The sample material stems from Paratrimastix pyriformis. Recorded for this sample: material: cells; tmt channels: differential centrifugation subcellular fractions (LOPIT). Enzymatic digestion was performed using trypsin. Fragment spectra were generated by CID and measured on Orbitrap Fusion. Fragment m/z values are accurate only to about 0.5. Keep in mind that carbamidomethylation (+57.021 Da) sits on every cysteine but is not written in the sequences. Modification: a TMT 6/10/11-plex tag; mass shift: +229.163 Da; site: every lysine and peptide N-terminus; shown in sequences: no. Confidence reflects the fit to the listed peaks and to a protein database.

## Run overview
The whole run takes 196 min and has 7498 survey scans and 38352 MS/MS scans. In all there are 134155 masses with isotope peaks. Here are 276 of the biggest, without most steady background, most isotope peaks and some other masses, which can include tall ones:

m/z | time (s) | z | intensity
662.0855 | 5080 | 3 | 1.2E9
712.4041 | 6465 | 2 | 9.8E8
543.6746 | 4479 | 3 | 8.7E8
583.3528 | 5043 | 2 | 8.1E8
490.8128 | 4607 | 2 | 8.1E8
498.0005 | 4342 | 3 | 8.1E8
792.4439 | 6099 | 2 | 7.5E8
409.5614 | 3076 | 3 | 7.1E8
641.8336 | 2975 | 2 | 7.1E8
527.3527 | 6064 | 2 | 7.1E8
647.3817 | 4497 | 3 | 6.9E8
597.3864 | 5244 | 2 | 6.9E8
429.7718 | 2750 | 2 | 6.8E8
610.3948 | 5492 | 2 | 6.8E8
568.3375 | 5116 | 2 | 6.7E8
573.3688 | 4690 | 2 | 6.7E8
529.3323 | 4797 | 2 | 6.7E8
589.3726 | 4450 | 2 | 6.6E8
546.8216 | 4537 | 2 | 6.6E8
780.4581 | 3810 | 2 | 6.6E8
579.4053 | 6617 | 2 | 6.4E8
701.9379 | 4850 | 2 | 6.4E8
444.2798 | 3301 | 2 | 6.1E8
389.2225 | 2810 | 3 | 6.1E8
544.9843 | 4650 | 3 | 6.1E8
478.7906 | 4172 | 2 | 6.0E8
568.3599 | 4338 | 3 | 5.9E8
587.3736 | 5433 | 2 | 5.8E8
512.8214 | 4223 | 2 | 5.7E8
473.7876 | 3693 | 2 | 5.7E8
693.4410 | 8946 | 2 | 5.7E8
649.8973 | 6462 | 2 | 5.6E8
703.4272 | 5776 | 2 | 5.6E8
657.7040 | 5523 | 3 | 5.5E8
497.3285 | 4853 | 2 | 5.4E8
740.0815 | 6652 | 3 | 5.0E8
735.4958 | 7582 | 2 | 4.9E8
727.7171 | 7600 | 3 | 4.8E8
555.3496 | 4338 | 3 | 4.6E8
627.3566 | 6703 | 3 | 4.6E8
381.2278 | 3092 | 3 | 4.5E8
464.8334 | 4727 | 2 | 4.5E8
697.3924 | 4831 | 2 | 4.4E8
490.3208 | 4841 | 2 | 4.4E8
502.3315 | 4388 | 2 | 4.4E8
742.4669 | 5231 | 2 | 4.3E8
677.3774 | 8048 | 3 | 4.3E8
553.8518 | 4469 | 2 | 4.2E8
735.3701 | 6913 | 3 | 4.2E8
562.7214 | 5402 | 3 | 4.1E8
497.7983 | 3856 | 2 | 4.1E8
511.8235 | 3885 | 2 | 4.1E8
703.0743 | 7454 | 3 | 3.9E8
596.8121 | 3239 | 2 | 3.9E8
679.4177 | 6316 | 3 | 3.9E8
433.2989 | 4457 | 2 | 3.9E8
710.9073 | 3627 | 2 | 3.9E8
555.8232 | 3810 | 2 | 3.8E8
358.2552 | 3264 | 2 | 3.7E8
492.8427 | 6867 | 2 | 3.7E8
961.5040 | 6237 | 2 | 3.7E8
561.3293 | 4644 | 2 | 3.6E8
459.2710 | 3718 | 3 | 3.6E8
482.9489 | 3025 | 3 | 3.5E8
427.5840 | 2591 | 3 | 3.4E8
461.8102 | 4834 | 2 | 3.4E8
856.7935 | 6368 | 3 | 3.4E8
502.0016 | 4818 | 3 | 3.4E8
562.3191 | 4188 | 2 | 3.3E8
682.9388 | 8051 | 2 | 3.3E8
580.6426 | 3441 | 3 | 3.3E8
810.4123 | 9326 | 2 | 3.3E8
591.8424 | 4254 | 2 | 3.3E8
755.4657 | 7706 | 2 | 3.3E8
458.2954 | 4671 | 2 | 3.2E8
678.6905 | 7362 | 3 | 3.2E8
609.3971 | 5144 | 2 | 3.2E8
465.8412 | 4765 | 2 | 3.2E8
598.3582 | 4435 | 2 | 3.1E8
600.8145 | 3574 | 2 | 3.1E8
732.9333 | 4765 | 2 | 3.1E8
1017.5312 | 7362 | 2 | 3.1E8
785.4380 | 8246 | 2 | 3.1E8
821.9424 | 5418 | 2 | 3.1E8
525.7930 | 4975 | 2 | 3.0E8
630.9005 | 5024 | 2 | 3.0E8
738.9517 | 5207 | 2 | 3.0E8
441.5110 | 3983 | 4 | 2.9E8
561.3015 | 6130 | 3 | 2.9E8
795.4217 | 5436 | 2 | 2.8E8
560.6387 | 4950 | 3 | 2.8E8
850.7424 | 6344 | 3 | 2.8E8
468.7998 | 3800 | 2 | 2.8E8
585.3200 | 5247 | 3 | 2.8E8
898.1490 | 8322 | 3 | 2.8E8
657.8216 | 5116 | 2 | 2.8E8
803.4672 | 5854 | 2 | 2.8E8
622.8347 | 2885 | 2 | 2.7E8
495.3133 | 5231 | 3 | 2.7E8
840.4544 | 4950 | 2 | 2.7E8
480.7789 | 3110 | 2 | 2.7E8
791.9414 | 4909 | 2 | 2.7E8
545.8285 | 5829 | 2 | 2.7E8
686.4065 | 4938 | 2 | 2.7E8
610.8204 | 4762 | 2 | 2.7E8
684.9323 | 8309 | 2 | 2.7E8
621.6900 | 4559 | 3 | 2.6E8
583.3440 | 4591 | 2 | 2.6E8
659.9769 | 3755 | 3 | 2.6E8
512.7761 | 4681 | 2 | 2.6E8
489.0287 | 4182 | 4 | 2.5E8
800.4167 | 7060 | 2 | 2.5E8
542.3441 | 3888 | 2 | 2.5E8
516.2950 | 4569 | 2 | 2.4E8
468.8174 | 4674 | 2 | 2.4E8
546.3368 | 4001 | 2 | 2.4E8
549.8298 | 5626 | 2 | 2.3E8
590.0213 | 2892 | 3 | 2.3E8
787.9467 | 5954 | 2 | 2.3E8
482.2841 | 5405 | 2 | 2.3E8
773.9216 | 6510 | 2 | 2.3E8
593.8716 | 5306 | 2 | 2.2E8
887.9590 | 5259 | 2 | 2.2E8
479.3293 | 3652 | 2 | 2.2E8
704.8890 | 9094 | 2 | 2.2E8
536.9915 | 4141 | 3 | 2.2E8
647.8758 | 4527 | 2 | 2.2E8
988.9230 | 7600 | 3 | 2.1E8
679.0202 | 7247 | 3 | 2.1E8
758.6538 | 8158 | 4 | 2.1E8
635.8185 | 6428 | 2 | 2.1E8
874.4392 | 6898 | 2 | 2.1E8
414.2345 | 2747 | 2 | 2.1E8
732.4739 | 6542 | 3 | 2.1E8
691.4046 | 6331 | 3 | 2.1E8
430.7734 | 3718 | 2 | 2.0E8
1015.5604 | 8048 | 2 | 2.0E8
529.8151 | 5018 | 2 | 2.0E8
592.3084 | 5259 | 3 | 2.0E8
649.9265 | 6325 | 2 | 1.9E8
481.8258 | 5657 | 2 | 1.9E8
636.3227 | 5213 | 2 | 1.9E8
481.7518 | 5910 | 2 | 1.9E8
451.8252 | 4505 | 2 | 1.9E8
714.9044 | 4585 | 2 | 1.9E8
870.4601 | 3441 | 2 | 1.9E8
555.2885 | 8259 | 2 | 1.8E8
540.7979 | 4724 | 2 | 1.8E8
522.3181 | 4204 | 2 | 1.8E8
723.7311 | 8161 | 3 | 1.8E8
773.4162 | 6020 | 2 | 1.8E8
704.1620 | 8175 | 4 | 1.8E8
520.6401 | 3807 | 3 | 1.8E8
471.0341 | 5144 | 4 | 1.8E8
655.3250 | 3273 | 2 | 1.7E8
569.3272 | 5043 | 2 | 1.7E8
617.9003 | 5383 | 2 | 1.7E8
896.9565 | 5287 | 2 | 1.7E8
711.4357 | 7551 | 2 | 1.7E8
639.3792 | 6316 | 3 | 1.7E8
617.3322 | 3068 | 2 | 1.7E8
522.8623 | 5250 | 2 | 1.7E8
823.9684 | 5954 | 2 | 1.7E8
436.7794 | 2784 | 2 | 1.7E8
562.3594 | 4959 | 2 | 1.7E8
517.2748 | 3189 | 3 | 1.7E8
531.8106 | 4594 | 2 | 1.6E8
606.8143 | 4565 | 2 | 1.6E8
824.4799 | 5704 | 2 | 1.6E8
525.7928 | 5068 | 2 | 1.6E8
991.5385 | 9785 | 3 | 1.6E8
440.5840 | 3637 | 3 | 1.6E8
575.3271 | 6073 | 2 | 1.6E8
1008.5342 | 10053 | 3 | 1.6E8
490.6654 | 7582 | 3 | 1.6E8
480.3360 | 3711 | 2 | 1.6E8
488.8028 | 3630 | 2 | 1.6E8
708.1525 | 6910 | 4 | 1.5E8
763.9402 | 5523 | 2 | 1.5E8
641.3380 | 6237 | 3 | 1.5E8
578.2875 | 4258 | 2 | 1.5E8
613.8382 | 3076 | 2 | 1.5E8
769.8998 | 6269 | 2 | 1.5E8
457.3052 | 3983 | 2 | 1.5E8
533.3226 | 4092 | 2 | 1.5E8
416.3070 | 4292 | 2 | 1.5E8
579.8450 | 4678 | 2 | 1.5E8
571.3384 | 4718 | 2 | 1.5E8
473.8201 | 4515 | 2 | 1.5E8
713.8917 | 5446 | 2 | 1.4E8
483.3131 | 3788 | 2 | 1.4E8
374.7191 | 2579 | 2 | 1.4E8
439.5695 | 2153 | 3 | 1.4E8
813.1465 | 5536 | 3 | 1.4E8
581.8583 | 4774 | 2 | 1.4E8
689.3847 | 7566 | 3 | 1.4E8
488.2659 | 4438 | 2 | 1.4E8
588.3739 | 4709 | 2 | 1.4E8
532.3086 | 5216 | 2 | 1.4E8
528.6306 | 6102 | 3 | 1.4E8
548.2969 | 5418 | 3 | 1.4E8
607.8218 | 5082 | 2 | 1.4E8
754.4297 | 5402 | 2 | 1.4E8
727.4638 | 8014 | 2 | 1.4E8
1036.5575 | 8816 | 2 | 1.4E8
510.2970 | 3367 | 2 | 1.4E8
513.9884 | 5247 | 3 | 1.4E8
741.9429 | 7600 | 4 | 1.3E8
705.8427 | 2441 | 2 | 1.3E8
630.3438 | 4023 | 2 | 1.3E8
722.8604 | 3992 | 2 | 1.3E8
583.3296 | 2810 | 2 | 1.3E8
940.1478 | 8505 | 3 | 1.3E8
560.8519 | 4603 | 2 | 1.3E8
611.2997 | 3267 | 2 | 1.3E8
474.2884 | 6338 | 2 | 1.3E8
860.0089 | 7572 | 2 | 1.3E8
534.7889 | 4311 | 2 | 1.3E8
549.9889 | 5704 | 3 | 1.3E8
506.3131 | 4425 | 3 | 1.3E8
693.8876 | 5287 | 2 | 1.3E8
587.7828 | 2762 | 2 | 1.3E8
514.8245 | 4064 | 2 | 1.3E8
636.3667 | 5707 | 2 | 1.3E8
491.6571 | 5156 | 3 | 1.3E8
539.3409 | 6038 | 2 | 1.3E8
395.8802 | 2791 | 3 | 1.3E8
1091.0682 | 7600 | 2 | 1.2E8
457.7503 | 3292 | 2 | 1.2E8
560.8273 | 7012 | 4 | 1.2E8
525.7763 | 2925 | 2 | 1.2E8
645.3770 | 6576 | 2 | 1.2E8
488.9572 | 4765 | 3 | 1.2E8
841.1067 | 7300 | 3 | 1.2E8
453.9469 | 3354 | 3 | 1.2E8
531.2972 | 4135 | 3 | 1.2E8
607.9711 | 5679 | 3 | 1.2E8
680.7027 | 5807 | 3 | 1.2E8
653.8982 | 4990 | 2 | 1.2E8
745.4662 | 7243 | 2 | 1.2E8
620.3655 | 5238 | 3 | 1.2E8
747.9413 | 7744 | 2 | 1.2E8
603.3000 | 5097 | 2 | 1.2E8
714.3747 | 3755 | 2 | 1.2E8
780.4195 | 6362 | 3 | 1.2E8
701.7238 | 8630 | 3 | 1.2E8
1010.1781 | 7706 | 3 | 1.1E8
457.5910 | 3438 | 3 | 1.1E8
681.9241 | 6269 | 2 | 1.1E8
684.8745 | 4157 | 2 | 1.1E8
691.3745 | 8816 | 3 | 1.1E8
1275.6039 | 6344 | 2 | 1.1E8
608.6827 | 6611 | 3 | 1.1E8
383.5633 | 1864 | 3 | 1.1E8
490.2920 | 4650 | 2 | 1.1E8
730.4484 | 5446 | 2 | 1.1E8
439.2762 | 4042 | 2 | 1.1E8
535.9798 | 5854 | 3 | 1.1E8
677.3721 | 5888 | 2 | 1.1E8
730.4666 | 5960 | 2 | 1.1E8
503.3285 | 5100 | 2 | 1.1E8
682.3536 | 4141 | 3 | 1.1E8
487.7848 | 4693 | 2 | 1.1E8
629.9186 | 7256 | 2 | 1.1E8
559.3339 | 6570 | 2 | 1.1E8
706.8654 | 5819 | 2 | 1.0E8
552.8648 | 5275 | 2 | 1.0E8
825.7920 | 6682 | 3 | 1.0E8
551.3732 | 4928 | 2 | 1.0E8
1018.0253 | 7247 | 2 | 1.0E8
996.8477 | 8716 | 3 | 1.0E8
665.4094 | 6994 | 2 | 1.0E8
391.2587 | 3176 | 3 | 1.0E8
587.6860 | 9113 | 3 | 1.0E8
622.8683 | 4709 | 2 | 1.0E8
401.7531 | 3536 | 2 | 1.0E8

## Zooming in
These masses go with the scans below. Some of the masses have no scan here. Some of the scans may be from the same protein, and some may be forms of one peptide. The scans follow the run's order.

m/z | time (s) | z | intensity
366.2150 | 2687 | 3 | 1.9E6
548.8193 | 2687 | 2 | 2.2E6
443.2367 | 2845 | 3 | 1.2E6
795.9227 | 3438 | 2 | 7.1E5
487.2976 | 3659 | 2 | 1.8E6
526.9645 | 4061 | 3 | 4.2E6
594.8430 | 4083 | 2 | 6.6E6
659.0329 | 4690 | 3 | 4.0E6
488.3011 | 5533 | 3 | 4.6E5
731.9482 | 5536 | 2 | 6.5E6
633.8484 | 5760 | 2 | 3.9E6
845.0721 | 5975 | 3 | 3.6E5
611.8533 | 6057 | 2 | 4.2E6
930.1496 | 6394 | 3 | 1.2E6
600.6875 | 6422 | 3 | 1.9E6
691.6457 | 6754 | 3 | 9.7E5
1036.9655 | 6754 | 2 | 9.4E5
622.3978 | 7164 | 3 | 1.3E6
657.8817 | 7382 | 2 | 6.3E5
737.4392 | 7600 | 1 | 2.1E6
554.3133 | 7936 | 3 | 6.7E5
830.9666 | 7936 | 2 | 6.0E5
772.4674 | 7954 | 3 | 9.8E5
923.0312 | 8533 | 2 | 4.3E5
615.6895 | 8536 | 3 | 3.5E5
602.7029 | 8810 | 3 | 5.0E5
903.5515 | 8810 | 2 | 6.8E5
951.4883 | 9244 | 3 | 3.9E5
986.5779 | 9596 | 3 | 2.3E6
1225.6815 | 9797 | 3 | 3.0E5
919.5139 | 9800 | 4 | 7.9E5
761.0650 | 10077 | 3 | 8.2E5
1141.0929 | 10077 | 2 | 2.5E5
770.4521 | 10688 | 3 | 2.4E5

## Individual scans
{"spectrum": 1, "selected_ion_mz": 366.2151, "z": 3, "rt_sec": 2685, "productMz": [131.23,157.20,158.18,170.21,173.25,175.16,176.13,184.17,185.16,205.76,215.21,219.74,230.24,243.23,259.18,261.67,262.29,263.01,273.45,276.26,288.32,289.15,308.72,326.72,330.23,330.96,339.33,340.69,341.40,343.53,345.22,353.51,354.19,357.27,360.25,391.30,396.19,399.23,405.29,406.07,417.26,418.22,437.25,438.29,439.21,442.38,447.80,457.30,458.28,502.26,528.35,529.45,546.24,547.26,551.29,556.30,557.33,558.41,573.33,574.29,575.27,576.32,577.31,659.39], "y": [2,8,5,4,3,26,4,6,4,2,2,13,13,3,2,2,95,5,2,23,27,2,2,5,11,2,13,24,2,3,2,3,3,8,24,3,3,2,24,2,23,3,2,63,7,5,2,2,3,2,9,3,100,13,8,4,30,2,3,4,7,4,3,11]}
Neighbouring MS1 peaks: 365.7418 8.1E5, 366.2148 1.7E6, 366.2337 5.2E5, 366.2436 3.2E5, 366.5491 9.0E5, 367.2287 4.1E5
Assigned peaks: y1+ (175.16), y2+ (288.32), y3+ (417.26), y4+ (546.24), y5+ (659.39), y5++ (330.23), b2+ (438.29), b2++ (219.74), b3+ (551.29), b3++ (276.26), b4++ (340.69), b5++ (405.29), y1-H2O+ (157.20), a1+ (339.33), p-H2O+++ (360.25), y3+ M+1 (418.22), b2+ M+1 (439.21), y4+ M+1 (547.26)
Candidates:
1. HAIEELR 99%
Protein: Vacuolar protein sorting-associated protein 11 homolog (PAPYR_4711, A0ABQ8UJK0)

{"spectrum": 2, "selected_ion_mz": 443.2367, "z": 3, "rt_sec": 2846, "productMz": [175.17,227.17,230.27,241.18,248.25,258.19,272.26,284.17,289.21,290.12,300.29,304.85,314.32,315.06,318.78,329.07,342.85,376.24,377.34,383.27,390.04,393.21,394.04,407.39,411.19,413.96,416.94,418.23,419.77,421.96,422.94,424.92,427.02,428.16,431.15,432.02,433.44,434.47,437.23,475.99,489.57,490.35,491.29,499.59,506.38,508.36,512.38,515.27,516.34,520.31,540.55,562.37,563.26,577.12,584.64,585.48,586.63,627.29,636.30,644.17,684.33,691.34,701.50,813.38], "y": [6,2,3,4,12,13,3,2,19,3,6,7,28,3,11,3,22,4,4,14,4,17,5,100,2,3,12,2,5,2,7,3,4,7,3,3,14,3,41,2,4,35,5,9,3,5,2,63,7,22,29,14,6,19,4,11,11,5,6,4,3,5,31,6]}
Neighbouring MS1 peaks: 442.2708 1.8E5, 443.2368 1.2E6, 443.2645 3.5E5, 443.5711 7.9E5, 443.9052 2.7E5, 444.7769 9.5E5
Assigned peaks: y1+ (175.17), y2+ (289.21), y3+ (418.23), y4+ (515.27), y4++ (258.19), y6+ (701.50), y7++ (419.77), b1+ (377.34), b2+ (490.35), b4++ (342.85), b5+ (813.38), b5++ (407.39), b7++ (520.31), b3++ or y5-NH3++ (314.32), p-H2O+++ (437.23), b2+ M+1 (491.29), y4+ M+1 (516.34)
Candidates:
1. FIHGEPENR 99%
Protein: Thioredoxin domain-containing protein (PAPYR_6745, A0ABQ8UJ37)

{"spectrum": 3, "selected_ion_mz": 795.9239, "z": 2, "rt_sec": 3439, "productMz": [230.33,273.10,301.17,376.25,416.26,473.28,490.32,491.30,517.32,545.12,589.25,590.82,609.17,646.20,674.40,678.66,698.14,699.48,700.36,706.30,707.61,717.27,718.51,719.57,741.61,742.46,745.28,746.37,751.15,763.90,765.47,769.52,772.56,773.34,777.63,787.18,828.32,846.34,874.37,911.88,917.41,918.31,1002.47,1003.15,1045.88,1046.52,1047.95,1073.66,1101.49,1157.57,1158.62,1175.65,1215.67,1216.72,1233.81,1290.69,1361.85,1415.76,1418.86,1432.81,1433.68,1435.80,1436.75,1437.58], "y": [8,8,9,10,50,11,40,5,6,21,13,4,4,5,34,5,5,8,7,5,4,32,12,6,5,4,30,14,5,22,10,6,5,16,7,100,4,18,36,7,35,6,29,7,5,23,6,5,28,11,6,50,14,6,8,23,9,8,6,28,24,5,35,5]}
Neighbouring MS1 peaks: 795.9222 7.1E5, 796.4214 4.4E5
Assigned peaks: y1+ (376.25), y2+ (490.32), y3+ (589.25), y4+ (717.27), y5+ (846.34), y6+ (917.41), y7+ (1046.52), y8+ (1175.65), y9+ (1290.69), b1+ (301.17), b2+ (416.26), b3+ (545.12), b4+ (674.40), b5+ (745.28), b6+ (874.37), b7+ (1002.47), b8+ (1101.49), b9+ (1215.67), y2-NH3+ (473.28), y4-H2O+ (699.48), y5-H2O+ (828.32), y8-H2O+ (1157.57), a1+ (273.10), a3+ (517.32), a4+ (646.20), p-H2O++ (787.18), y2+ M+1 (491.30), b5+ M+1 (746.37), y6+ M+1 (918.31), b9+ M+1 (1216.72)
Candidates:
1. ADEEAEQVNK 99%
Protein: Thioredoxin domain-containing protein (PAPYR_6745, A0ABQ8UJ37)

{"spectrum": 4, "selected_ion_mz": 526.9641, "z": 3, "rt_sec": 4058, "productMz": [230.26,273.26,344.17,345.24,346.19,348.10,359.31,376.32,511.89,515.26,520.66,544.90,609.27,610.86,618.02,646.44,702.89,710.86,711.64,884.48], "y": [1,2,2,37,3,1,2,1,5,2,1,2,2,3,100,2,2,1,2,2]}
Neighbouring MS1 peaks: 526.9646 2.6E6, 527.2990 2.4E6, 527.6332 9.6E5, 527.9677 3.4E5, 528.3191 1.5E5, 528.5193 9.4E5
Assigned peaks: y8+ (884.48), y11++ (618.02), b1+ (345.24), b9++ (610.86), b10++ (646.44), b11++ (702.89), y9-H2O++ (511.89)
Candidates:
1. DPPRPEVAEALR 99%
Protein: Ion-transporting P-type ATPase (PAPYR_1106, A0ABQ8UTK7)

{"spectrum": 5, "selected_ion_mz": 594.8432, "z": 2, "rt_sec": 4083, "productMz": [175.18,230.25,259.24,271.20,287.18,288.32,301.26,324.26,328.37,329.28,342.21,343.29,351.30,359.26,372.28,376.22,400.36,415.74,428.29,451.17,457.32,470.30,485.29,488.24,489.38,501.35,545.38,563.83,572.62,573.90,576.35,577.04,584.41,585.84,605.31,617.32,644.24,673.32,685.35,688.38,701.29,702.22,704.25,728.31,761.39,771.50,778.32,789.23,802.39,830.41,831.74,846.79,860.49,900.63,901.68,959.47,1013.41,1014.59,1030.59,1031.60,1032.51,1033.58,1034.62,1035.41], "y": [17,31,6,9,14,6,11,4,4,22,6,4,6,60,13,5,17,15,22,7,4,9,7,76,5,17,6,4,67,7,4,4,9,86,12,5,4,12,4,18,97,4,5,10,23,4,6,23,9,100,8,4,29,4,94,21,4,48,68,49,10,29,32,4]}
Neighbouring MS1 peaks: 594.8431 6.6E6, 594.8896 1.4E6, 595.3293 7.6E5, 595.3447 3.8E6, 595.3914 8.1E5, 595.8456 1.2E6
Assigned peaks: y1+ (175.18), y3+ (359.26), y4+ (488.24), y5+ (617.32), y6+ (688.38), y7+ (789.23), b1+ (287.18), b2+ (400.36), b3+ (501.35), b4+ (572.62), b5+ (701.29), b6+ (830.41), b7+ (901.68), b8+ (1014.59), y2-NH3+ (271.20), y3-NH3+ (342.21), y4-H2O+ (470.30), y7-H2O+ (771.50), a1+ (259.24), a2+ (372.28), p-H2O++ (585.84), y4+ M+1 (489.38), b5+ M+1 (702.22)
Candidates:
1. GLTAEEAIR 99%
Protein: Ion-transporting P-type ATPase (PAPYR_1106, A0ABQ8UTK7)

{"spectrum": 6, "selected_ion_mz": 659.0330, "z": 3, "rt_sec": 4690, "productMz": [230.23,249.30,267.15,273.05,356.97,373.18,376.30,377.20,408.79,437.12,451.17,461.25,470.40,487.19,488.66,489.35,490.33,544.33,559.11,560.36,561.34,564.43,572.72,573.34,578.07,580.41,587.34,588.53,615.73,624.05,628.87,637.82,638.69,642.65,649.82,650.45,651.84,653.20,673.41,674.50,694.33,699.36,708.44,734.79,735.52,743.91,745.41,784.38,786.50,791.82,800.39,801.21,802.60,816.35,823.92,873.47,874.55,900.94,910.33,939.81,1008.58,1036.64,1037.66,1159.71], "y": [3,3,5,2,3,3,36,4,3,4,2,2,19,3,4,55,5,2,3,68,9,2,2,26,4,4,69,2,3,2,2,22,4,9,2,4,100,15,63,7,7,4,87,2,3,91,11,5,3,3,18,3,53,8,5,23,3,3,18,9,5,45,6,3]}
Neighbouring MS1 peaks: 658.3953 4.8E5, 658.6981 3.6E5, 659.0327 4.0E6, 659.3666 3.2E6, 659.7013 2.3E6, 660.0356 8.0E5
Assigned peaks: y1+ (376.30), y3+ (560.36), y4+ (673.41), y5+ (802.60), y6+ (939.81), y6++ (470.40), y8+ (1159.71), y8++ (580.41), y12++ (823.92), b4+ (745.41), b5+ (816.35), b6+ (873.47), b7+ (1036.64), b8++ (587.34), b9++ (651.84), b10++ (708.44), b12++ (800.39), y2+ or b2+ (489.35), y11++ or b11++ (743.91), p-H2O+++ (653.20), y1+ M+1 (377.20), y3+ M+1 (561.34), y4+ M+1 (674.50), b6+ M+1 (874.55), b7+ M+1 (1037.66)
Candidates:
1. VCQQAGYHELALK 99%
Protein: Vacuolar protein sorting-associated protein 11 homolog (PAPYR_4711, A0ABQ8UJK0)

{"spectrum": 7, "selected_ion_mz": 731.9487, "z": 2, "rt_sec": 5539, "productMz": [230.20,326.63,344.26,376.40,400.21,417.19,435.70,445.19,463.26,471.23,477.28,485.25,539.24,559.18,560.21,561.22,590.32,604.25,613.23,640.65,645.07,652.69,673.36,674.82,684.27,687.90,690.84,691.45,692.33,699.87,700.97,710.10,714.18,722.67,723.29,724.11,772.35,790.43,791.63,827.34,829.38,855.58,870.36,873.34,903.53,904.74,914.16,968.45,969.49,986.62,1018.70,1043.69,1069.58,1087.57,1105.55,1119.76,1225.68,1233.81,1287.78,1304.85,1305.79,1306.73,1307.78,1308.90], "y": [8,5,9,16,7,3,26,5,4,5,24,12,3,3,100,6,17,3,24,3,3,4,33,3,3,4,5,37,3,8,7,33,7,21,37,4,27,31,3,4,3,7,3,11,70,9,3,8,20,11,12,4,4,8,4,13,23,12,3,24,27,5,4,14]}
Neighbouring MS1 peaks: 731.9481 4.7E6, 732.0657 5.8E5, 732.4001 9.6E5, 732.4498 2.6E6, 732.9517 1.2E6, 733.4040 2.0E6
Assigned peaks: y1+ (376.40), y2+ (477.28), y3+ (590.32), y4+ (691.45), y5+ (790.43), y6+ (903.53), y7+ (1018.70), y8+ (1119.76), b1+ (344.26), b2+ (445.19), b3+ (560.21), b4+ (673.36), b5+ (772.35), b6+ (873.34), b7+ (986.62), b8+ (1087.57), b6-H2O+ (855.58), b7-H2O+ (968.45), b7-NH3+ (969.49), b8-H2O+ (1069.58), a2+ (417.19), p-H2O++ (723.29), b3+ M+1 (561.22), y4+ M+1 (692.33), y5+ M+1 (791.63)
Candidates:
1. NTDIVTLTK 99%
Protein: Thioredoxin domain-containing protein (PAPYR_6745, A0ABQ8UJ37)

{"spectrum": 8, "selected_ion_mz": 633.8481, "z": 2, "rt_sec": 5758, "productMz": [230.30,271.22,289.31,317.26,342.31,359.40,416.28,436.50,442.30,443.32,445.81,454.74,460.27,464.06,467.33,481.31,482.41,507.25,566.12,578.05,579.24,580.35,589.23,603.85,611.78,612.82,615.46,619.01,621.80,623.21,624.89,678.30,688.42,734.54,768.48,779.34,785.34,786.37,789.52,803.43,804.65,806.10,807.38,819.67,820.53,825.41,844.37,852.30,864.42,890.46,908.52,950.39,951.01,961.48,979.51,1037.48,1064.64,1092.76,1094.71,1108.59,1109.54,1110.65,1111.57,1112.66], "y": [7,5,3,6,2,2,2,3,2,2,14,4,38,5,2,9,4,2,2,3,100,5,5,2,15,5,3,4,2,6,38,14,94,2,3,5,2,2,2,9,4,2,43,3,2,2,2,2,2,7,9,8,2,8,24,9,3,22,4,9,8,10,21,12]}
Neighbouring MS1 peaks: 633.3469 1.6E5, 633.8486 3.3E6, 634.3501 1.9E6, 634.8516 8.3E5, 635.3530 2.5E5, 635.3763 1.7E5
Assigned peaks: y4+ (460.27), y5+ (589.23), y6+ (688.42), y7+ (803.43), y8+ (950.39), b1+ (317.26), b3+ (579.24), b4+ (678.30), b5+ (807.38), b6+ (908.52), b7+ (979.51), b8+ (1092.76), y2-NH3+ (271.22), y3-NH3+ (342.31), y4-H2O+ (442.30), y4-NH3+ (443.32), b5-H2O+ (789.52), b6-H2O+ (890.46), b7-H2O+ (961.48), a1+ (289.31), a8+ (1064.64), p-H2O++ (624.89), b3+ M+1 (580.35)
Candidates:
1. SFDVETALR 99%
Protein: Vacuolar protein sorting-associated protein 11 homolog (PAPYR_4711, A0ABQ8UJK0)

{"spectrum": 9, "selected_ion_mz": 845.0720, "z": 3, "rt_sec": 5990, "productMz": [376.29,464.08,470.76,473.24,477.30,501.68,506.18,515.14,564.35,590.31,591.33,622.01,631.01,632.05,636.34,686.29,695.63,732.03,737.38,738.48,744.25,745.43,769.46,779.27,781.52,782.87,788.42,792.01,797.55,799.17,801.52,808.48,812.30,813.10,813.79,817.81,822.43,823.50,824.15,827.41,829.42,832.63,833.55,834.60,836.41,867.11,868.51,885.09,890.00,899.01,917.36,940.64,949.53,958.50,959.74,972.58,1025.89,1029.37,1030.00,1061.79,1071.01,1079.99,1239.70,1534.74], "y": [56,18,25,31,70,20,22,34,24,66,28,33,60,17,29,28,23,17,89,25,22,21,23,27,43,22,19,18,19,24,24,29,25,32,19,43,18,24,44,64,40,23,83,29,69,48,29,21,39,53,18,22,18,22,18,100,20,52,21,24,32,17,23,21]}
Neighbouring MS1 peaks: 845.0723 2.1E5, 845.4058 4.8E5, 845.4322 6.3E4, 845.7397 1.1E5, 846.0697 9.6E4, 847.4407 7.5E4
Assigned peaks: y1+ (376.29), y2+ (477.30), y3+ (590.31), y4+ (737.38), y5+ (868.51), y10++ (744.25), y14++ (949.53), b3+ (636.34), b5+ (808.48), b6++ (473.24), b9++ (631.01), b10++ (695.63), b12++ (833.55), b13++ (899.01), b14++ (972.58), y14-H2O++ (940.64), b8-H2O++ (564.35), b9-H2O++ (622.01), b13-H2O++ (890.00), b15++ or b7-NH3+ (1029.37), y3+ M+1 (591.33), y4+ M+1 (738.48)
Candidates:
1. QYDGDHTVDEM(ox)EMFLTK 98%
Protein: Thioredoxin domain-containing protein (PAPYR_6745, A0ABQ8UJ37)

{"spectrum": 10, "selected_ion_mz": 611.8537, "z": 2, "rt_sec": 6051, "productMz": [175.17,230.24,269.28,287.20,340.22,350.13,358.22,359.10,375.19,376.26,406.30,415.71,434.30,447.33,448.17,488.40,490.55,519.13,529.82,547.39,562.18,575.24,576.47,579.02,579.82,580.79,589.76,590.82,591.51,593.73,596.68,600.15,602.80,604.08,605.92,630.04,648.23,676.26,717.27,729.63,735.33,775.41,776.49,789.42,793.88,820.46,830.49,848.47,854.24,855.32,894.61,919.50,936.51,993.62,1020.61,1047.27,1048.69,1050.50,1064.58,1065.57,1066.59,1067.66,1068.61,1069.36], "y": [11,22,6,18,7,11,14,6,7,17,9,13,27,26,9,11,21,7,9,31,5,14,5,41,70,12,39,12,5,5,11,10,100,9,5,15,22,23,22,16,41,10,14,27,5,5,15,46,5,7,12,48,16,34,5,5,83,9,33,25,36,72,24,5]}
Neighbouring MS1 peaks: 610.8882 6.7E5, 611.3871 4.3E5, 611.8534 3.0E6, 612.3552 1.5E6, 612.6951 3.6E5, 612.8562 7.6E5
Assigned peaks: y1+ (175.17), y3+ (375.19), y4+ (488.40), y5+ (575.24), y6+ (676.26), y7+ (789.42), y8+ (936.51), b1+ (287.20), b2+ (434.30), b3+ (547.39), b4+ (648.23), b5+ (735.33), b6+ (848.47), b7+ (919.50), b8+ (1048.69), y3-NH3+ (358.22), b5-H2O+ (717.27), b6-H2O+ (830.49), a2+ (406.30), a3+ (519.13), a6+ (820.46), a8+ (1020.61), p-H2O++ (602.80)
Candidates:
1. GFLTSLAER 99%
Protein: Vacuolar protein sorting-associated protein 11 homolog (PAPYR_4711, A0ABQ8UJK0)

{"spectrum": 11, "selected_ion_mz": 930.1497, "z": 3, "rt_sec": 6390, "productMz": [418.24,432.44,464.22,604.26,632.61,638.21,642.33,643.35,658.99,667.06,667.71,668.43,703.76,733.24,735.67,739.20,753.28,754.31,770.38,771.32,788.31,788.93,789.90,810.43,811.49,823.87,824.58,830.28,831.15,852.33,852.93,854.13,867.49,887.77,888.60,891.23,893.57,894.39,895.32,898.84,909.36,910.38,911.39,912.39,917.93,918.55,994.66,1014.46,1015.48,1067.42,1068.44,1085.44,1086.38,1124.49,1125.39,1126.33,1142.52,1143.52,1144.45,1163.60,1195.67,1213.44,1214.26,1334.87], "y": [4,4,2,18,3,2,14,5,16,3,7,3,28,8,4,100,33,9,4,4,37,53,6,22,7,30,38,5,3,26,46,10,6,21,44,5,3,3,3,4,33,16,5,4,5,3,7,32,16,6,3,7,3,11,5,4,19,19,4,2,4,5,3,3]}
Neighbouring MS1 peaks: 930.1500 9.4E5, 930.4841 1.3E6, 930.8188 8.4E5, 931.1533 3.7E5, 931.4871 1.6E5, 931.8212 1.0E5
Assigned peaks: y3+ (418.24), y5+ (604.26), y6+ (733.24), y7+ (830.28), y9+ (1014.46), y10+ (1085.44), y11+ (1142.52), y12+ (1213.44), b4+ (642.33), b6+ (810.43), b8+ (994.66), b12+ (1334.87), b13++ (703.76), b14++ (739.20), b15++ (788.93), b16++ (823.87), b17++ (852.93), b18++ (887.77), y8-H2O+ (909.36), y10-H2O+ (1067.42), y11-H2O+ (1124.49), b4+ M+1 (643.35), b6+ M+1 (811.49), y7+ M+1 (831.15), y8-H2O+ M+1 (910.38), y9+ M+1 (1015.48), y10+ M+1 (1086.38), y12+ M+1 (1214.26)
Candidates:
1. TTPLPAPSPATAAAVAGASPPEGEQDR 99%
Protein: Vacuolar protein sorting-associated protein 11 homolog (PAPYR_4711, A0ABQ8UJK0)

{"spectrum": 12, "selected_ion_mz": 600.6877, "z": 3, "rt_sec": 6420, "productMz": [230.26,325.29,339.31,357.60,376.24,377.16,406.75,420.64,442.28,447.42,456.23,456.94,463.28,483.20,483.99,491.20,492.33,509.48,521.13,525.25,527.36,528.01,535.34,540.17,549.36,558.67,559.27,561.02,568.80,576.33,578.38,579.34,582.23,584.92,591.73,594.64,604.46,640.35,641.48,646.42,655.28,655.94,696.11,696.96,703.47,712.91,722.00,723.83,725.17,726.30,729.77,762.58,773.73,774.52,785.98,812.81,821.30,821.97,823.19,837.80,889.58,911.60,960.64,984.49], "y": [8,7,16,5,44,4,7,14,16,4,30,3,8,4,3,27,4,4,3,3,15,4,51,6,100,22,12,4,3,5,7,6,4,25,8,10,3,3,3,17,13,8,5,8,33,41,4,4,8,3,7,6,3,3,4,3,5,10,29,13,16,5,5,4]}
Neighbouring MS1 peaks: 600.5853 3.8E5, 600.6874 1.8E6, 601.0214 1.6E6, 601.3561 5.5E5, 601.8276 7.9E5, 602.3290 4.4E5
Assigned peaks: -
Candidates: no peptide assigned

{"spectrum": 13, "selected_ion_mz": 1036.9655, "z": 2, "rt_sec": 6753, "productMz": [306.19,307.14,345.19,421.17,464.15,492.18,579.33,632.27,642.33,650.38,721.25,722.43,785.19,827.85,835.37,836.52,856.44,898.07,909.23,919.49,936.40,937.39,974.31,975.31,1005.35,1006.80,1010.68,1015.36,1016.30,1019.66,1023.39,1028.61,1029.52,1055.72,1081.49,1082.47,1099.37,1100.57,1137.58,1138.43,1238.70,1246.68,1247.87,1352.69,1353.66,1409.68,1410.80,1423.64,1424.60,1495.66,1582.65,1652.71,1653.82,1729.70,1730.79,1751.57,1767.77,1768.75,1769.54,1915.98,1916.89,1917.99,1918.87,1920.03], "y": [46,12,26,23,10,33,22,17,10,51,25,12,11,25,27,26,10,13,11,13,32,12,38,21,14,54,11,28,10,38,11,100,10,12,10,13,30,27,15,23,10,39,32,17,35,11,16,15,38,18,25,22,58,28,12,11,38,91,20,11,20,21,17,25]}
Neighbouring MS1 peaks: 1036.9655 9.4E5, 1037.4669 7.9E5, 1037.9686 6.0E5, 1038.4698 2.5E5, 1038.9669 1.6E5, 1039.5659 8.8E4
Assigned peaks: y2+ (306.19), y3+ (421.17), y7+ (974.31), y8+ (1137.58), y9+ (1238.70), y10+ (1352.69), y11+ (1423.64), b1+ (345.19), b2+ (492.18), b3+ (579.33), b4+ (650.38), b5+ (721.25), b6+ (835.37), b7+ (936.40), b8+ (1099.37), b9+ (1246.68), b10+ (1409.68), b12+ (1652.71), b13+ (1767.77), b4-H2O+ (632.27), b7-NH3+ (919.49), b8-H2O+ (1081.49), b8-NH3+ (1082.47), a2+ (464.15), b5+ M+1 (722.43), b7+ M+1 (937.39), y7+ M+1 (975.31), b9+ M+1 (1247.87)
Candidates:
1. DFSAANTYFYQDDMR 99%
Protein: Vacuolar protein sorting-associated protein 11 homolog (PAPYR_4711, A0ABQ8UJK0)

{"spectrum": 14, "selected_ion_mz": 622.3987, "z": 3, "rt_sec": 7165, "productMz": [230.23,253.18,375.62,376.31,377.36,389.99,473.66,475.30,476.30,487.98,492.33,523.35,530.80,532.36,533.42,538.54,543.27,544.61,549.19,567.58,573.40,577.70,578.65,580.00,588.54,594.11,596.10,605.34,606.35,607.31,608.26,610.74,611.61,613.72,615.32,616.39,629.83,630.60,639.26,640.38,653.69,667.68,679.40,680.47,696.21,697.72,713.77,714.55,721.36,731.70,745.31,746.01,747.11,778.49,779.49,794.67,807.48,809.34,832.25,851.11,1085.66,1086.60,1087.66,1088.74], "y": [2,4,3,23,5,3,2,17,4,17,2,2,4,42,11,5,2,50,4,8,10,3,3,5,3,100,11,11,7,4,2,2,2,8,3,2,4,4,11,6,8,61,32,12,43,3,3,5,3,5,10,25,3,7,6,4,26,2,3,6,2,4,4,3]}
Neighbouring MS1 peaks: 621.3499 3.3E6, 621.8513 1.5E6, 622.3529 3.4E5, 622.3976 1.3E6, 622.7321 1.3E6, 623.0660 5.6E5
Assigned peaks: y1+ (376.31), y2+ (475.30), y3+ (532.36), y4+ (679.40), b4+ (721.36), b7++ (487.98), b9++ (594.11), b10++ (667.68), b11++ (696.21), b12++ (745.31), y8++ or b8++ (544.61), y1+ M+1 (377.36), y2+ M+1 (476.30), y3+ M+1 (533.42), y4+ M+1 (680.47)
Candidates:
1. HLLQGPVLVFGVK 99%
Protein: Nuclear pore complex protein Nup85 (PAPYR_4953, A0ABQ8UMD2)

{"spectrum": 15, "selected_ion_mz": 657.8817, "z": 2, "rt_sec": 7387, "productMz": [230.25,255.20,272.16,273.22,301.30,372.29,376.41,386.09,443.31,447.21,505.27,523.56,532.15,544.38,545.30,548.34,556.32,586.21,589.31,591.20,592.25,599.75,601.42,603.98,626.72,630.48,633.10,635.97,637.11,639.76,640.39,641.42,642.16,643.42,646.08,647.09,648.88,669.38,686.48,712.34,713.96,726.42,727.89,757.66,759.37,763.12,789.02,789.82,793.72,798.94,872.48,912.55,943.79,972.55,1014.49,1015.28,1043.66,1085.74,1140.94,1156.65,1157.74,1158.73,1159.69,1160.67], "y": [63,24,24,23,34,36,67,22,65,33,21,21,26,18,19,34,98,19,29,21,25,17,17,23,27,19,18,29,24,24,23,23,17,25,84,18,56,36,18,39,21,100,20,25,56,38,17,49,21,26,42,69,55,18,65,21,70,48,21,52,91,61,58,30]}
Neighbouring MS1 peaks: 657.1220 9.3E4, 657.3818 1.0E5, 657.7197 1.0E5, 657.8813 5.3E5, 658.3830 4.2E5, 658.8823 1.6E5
Assigned peaks: y2+ (272.16), y4+ (589.31), y5+ (646.08), y6+ (759.37), y7+ (872.48), y8+ (943.79), y9+ (1014.49), b1+ (301.30), b2+ (372.29), b3+ (443.31), b4+ (556.32), b5+ (669.38), b6+ (726.42), b7+ (912.55), b8+ (1043.66), y2-NH3+ (255.20), y3-NH3+ (386.09), p-H2O++ (648.88), y5+ M+1 (647.09)
Candidates:
1. AAALIGWMPR 99%
Protein: Nuclear pore complex protein Nup85 (PAPYR_4953, A0ABQ8UMD2)

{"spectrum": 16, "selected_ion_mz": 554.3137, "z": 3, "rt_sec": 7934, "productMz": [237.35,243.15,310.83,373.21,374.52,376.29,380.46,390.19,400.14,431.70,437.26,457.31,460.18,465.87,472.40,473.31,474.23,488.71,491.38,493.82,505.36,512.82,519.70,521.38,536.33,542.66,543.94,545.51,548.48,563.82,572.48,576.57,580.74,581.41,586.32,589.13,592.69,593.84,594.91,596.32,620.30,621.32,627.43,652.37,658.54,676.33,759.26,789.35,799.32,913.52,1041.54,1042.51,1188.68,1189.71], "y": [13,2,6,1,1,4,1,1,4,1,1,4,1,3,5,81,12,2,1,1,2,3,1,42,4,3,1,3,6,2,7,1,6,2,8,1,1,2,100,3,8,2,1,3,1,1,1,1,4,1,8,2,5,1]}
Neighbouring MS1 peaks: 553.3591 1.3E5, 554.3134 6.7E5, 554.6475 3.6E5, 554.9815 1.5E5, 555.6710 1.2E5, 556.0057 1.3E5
Assigned peaks: y1+ (376.29), y2+ (473.31), y2++ (237.35), y3+ (620.30), y3++ (310.83), b3+ (652.37), b4+ (799.32), b4++ (400.14), b5+ (913.52), b5++ (457.31), b6+ (1041.54), b6++ (521.38), b7+ (1188.68), b7++ (594.91), p-H2O+++ (548.48), y2+ M+1 (474.23), y3+ M+1 (621.32), b6+ M+1 (1042.51), b7+ M+1 (1189.71)
Candidates:
1. FQFFNQFPK 99%
Protein: Vacuolar protein sorting-associated protein 11 homolog (PAPYR_4711, A0ABQ8UJK0)

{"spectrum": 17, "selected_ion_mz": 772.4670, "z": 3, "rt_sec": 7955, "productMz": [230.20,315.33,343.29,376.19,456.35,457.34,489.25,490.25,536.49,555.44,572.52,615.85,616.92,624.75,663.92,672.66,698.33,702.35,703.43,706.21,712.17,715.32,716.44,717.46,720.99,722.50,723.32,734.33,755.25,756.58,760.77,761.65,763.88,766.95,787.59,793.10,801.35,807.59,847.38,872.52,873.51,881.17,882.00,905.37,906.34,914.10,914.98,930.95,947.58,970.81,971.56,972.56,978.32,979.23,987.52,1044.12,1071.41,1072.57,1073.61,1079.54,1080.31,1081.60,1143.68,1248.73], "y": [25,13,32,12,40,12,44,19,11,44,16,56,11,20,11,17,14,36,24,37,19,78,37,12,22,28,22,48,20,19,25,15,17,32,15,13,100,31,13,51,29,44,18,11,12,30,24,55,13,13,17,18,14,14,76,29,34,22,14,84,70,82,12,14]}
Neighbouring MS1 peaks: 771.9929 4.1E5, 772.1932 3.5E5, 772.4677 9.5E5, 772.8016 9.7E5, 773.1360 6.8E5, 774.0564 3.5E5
Assigned peaks: y3+ (376.19), y4+ (489.25), y6+ (715.32), y7+ (1072.57), y8+ (1143.68), y8++ (572.52), y9++ (615.85), y11++ (722.50), y13++ (807.59), y14++ (881.17), y15++ (930.95), y16++ (987.52), b1+ (343.29), b2+ (456.35), b3+ (555.44), b4+ (702.35), b6+ (872.52), b7+ (971.56), b11++ (801.35), b13++ (914.10), b14++ (970.81), b16++ (1071.41), y6-NH3+ (698.33), y10-H2O++ (663.92), a1+ (315.33), b2+ M+1 (457.34), y4+ M+1 (490.25), y6+ M+1 (716.44), b6+ M+1 (873.51), y7+ M+1 (1073.61)
Candidates:
1. LLVFAVVNSAKPELSNR 99%
Protein: Thioredoxin domain-containing protein (PAPYR_6745, A0ABQ8UJ37)

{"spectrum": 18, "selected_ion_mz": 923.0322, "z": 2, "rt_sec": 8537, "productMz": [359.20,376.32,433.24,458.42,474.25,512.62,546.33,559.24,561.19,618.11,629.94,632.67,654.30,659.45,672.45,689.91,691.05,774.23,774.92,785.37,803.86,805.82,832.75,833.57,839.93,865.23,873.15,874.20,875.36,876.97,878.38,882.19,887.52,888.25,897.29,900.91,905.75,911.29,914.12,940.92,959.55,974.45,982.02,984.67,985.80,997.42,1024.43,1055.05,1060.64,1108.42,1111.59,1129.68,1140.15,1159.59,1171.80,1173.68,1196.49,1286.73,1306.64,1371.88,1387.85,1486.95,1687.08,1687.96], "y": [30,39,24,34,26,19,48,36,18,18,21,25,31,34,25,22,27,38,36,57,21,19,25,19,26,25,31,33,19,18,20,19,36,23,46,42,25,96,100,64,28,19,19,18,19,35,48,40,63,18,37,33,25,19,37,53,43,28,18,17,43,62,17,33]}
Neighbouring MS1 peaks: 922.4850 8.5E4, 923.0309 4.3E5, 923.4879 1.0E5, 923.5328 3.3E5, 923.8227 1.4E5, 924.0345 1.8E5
Assigned peaks: y4+ (474.25), y8+ (959.55), y9+ (1060.64), y10+ (1173.68), y11+ (1286.73), y12+ (1387.85), y13+ (1486.95), b1+ (359.20), b2+ (458.42), b3+ (559.24), b4+ (672.45), b8+ (1129.68), b10+ (1371.88), p-H2O++ (914.12)
Candidates:
1. EVTLITNEIEVLSR 99%
Protein: Protein kinase domain-containing protein (PAPYR_5306, A0ABQ8UN91)

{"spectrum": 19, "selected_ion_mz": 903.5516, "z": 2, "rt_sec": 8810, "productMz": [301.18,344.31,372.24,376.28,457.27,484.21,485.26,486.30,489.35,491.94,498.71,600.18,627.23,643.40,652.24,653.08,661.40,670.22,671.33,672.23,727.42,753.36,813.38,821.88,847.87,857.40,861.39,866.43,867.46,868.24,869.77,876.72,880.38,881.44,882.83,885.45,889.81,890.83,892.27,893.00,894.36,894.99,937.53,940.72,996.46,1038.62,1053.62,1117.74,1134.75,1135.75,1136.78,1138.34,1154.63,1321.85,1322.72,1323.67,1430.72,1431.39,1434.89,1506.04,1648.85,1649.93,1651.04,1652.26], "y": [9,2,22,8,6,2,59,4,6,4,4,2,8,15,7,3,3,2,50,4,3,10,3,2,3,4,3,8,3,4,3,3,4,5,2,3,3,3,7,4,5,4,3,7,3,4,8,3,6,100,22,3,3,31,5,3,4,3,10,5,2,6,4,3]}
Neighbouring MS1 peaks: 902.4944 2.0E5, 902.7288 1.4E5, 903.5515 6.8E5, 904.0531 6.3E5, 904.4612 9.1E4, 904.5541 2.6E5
Assigned peaks: y1+ (376.28), y2+ (489.35), y4+ (753.36), y5+ (866.43), y6+ (937.53), y7+ (1038.62), y8+ (1135.75), y9+ (1321.85), y9++ (661.40), y10+ (1434.89), y11+ (1506.04), b1+ (301.18), b2+ (372.24), b3+ (485.26), b4+ (671.33), b7+ (940.72), b8+ (1053.62), b9+ (1154.63), b11+ (1430.72), y8-H2O+ (1117.74), a2+ (344.31), a3+ (457.27), a4+ (643.40), b3+ M+1 (486.30), b4+ M+1 (672.23), y5+ M+1 (867.46), y8+ M+1 (1136.78), y9+ M+1 (1322.72)
Candidates:
1. AALWPTALTYLK 99%
Protein: Nuclear pore complex protein Nup85 (PAPYR_4953, A0ABQ8UMD2)

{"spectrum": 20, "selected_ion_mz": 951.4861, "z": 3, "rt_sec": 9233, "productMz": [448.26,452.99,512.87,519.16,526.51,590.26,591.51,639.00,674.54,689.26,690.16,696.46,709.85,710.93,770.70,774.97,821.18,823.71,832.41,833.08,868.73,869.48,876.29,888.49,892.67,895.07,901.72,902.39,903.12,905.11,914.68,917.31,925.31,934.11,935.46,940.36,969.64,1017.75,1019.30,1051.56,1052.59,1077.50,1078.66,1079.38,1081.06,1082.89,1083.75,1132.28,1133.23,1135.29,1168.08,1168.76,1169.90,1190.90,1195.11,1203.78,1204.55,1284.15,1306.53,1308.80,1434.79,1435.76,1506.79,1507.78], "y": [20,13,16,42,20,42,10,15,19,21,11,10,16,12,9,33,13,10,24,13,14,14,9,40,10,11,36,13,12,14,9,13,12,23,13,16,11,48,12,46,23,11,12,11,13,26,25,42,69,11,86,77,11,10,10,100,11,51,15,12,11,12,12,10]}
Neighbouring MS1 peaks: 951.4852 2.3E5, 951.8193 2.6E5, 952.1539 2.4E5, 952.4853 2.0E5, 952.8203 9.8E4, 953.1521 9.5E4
Assigned peaks: y3+ (448.26), y4+ (519.16), y5+ (590.26), y6+ (689.26), y9+ (1077.50), y12+ (1434.79), y17++ (901.72), b8++ (452.99), b9+ (1051.56), b9++ (526.51), b12++ (639.00), b13++ (674.54), b14++ (709.85), b16++ (832.41), b17++ (888.49), b20++ (1082.89), b21++ (1132.28), b22++ (1168.08), y6+ M+1 (690.16), b9+ M+1 (1052.59), y12+ M+1 (1435.76)
Candidates:
1. AAHGGAPLFPGAAAEDIEQMVAACLR 90%
Protein: Nuclear pore complex protein Nup85 (PAPYR_4953, A0ABQ8UMD2)

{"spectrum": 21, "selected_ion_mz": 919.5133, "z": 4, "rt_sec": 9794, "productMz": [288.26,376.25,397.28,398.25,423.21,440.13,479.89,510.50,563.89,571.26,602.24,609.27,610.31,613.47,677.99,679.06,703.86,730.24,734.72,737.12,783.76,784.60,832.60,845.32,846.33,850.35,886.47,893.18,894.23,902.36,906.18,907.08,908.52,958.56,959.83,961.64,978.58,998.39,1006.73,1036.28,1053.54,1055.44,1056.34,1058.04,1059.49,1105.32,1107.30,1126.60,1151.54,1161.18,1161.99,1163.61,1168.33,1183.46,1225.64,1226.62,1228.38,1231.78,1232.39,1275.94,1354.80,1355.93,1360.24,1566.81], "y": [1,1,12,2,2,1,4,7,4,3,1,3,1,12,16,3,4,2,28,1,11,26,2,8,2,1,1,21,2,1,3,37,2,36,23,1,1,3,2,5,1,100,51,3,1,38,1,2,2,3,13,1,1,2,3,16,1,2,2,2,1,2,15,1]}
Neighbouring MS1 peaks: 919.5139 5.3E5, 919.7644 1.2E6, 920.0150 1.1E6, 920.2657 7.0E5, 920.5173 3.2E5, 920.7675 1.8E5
Assigned peaks: y5+ (571.26), y17++ (1006.73), y18+++ (703.86), y20++ (1161.18), b6+ (845.32), b7+ (958.56), b7++ (479.89), b9++ (563.89), b10++ (613.47), b11++ (677.99), b12++ (734.72), b13++ (783.76), b8+ or y18++ (1055.44), b6+ M+1 (846.33)
Candidates:
1. DGSLQDIPAVELVPGDIVEITAGDKIPADIR 90%
Protein: Ion-transporting P-type ATPase (PAPYR_1106, A0ABQ8UTK7)

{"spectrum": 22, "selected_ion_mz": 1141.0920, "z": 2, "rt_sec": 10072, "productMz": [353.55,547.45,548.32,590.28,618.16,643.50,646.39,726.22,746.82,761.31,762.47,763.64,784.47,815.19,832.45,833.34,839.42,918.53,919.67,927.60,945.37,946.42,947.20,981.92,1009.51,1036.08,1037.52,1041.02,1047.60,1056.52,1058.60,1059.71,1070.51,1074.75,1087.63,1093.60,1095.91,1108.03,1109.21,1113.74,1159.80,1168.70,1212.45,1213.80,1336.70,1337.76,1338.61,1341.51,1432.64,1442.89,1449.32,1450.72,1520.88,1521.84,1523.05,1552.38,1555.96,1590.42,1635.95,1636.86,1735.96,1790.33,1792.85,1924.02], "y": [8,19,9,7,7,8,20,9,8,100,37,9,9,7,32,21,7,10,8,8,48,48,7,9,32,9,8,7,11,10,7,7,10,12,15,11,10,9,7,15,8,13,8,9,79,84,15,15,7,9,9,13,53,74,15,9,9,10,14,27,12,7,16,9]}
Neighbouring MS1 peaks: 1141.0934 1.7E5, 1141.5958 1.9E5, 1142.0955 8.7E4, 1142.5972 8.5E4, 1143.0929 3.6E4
Assigned peaks: y7+ (839.42), y10+ (1168.70), y12+ (1336.70), y14+ (1520.88), y15+ (1635.95), b3+ (547.45), b4+ (646.39), b6+ (832.45), b7+ (945.37), b9+ (1113.74), b12+ (1442.89), b13+ (1555.96), b7-H2O+ (927.60), b5+ or y14++ (761.31), b3+ M+1 (548.32), b6+ M+1 (833.34)
Candidates:
1. EMGVDALPAVMVLSTEFSR 99%
Protein: Thioredoxin domain-containing protein (PAPYR_6745, A0ABQ8UJ37)

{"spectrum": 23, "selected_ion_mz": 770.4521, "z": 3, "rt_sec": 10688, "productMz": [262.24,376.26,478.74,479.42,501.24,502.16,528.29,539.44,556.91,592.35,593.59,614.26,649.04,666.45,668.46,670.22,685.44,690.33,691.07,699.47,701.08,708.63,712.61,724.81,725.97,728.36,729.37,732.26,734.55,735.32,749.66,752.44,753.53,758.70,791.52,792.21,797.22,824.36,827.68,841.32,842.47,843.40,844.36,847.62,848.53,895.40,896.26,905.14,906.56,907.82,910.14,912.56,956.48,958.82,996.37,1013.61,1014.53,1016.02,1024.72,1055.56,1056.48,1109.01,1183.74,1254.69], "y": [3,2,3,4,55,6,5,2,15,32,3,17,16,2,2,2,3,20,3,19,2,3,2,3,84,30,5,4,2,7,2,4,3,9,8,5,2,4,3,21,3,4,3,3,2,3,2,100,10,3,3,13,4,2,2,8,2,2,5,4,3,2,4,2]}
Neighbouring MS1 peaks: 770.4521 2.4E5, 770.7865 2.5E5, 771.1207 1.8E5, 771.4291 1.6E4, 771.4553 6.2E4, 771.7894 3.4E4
Assigned peaks: y2+ (262.24), y5+ (501.24), y6+ (614.26), y7+ (728.36), y8+ (841.32), y9+ (912.56), y10+ (1013.61), y13+ (1254.69), b6+ (843.40), b7+ (956.48), b8+ (1055.56), b9++ (556.91), b10+ (1183.74), b10++ (592.35), b11++ (649.04), b12++ (699.47), b14++ (791.52), b16++ (905.14), b19++ (1024.72), b12-H2O++ (690.33), b13-H2O++ (725.97), y5+ M+1 (502.16), y7+ M+1 (729.37), y8+ M+1 (842.47), b6+ M+1 (844.36), y10+ M+1 (1014.53), b8+ M+1 (1056.48)
Candidates:
1. LSGVEQIVGALTALNLPAASR 99%
Protein: Protein kinase domain-containing protein (PAPYR_5306, A0ABQ8UN91)

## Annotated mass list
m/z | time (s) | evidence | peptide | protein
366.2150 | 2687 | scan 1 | HAIEELR | Vacuolar protein sorting-associated protein 11 homolog (A0ABQ8UJK0)
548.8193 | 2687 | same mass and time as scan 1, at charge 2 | HAIEELR | Vacuolar protein sorting-associated protein 11 homolog (A0ABQ8UJK0)
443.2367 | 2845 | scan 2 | FIHGEPENR | Thioredoxin domain-containing protein (A0ABQ8UJ37)
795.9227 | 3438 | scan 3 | ADEEAEQVNK | Thioredoxin domain-containing protein (A0ABQ8UJ37)
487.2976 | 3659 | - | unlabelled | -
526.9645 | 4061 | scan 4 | DPPRPEVAEALR | Ion-transporting P-type ATPase (A0ABQ8UTK7)
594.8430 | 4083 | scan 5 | GLTAEEAIR | Ion-transporting P-type ATPase (A0ABQ8UTK7)
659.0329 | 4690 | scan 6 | VCQQAGYHELALK | Vacuolar protein sorting-associated protein 11 homolog (A0ABQ8UJK0)
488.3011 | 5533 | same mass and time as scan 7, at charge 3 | NTDIVTLTK | Thioredoxin domain-containing protein (A0ABQ8UJ37)
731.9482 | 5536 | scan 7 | NTDIVTLTK | Thioredoxin domain-containing protein (A0ABQ8UJ37)
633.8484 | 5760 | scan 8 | SFDVETALR | Vacuolar protein sorting-associated protein 11 homolog (A0ABQ8UJK0)
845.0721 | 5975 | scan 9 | QYDGDHTVDEM(ox)EMFLTK | Thioredoxin domain-containing protein (A0ABQ8UJ37)
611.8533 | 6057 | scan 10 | GFLTSLAER | Vacuolar protein sorting-associated protein 11 homolog (A0ABQ8UJK0)
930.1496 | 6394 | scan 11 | TTPLPAPSPATAAAVAGASPPEGEQDR | Vacuolar protein sorting-associated protein 11 homolog (A0ABQ8UJK0)
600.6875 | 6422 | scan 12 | unlabelled | -
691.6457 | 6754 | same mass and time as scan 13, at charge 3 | DFSAANTYFYQDDMR | Vacuolar protein sorting-associated protein 11 homolog (A0ABQ8UJK0)
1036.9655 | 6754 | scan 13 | DFSAANTYFYQDDMR | Vacuolar protein sorting-associated protein 11 homolog (A0ABQ8UJK0)
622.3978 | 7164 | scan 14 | HLLQGPVLVFGVK | Nuclear pore complex protein Nup85 (A0ABQ8UMD2)
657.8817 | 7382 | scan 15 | AAALIGWMPR | Nuclear pore complex protein Nup85 (A0ABQ8UMD2)
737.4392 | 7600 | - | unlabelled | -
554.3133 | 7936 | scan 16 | FQFFNQFPK | Vacuolar protein sorting-associated protein 11 homolog (A0ABQ8UJK0)
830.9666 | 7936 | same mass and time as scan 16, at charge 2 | FQFFNQFPK | Vacuolar protein sorting-associated protein 11 homolog (A0ABQ8UJK0)
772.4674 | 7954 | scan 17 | LLVFAVVNSAKPELSNR | Thioredoxin domain-containing protein (A0ABQ8UJ37)
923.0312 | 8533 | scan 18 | EVTLITNEIEVLSR | Protein kinase domain-containing protein (A0ABQ8UN91)
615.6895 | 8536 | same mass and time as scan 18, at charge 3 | EVTLITNEIEVLSR | Protein kinase domain-containing protein (A0ABQ8UN91)
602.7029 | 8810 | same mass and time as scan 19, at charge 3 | AALWPTALTYLK | Nuclear pore complex protein Nup85 (A0ABQ8UMD2)
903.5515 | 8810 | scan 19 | AALWPTALTYLK | Nuclear pore complex protein Nup85 (A0ABQ8UMD2)
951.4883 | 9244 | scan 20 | AAHGGAPLFPGAAAEDIEQMVAACLR | Nuclear pore complex protein Nup85 (A0ABQ8UMD2)
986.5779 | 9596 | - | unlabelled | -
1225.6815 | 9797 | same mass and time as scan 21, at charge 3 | DGSLQDIPAVELVPGDIVEITAGDKIPADIR | Ion-transporting P-type ATPase (A0ABQ8UTK7)
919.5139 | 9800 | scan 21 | DGSLQDIPAVELVPGDIVEITAGDKIPADIR | Ion-transporting P-type ATPase (A0ABQ8UTK7)
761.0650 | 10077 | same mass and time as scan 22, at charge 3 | EMGVDALPAVMVLSTEFSR | Thioredoxin domain-containing protein (A0ABQ8UJ37)
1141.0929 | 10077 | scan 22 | EMGVDALPAVMVLSTEFSR | Thioredoxin domain-containing protein (A0ABQ8UJ37)
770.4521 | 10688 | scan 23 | LSGVEQIVGALTALNLPAASR | Protein kinase domain-containing protein (A0ABQ8UN91)

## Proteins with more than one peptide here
- Scans 1, 6, 8, 10, 11, 13 and 16: 7 peptides of Vacuolar protein sorting-associated protein 11 homolog (PAPYR_4711, A0ABQ8UJK0). These scans cover residues 74-82, 316-339, 368-394, 571-592 and 902-908 of its 1020 residues.
- Scans 2, 3, 7, 9, 17 and 22: 6 peptides of Thioredoxin domain-containing protein (PAPYR_6745, A0ABQ8UJ37). These scans cover residues 19-37, 107-115, 119-135, 200-218 and 258-274 of its 421 residues.
- Scans 4, 5 and 21: 3 peptides of Ion-transporting P-type ATPase (PAPYR_1106, A0ABQ8UTK7). These scans cover residues 10-18, 138-168 and 625-636 of its 1098 residues.
- Scans 14, 15, 19 and 20: 4 peptides of Nuclear pore complex protein Nup85 (PAPYR_4953, A0ABQ8UMD2). These scans cover residues 312-337, 407-418, 678-690 and 730-739 of its 765 residues.
- Scans 18 and 23: 2 peptides of Protein kinase domain-containing protein (PAPYR_5306, A0ABQ8UN91). These scans cover residues 2225-2245 and 2910-2923 of its 3215 residues.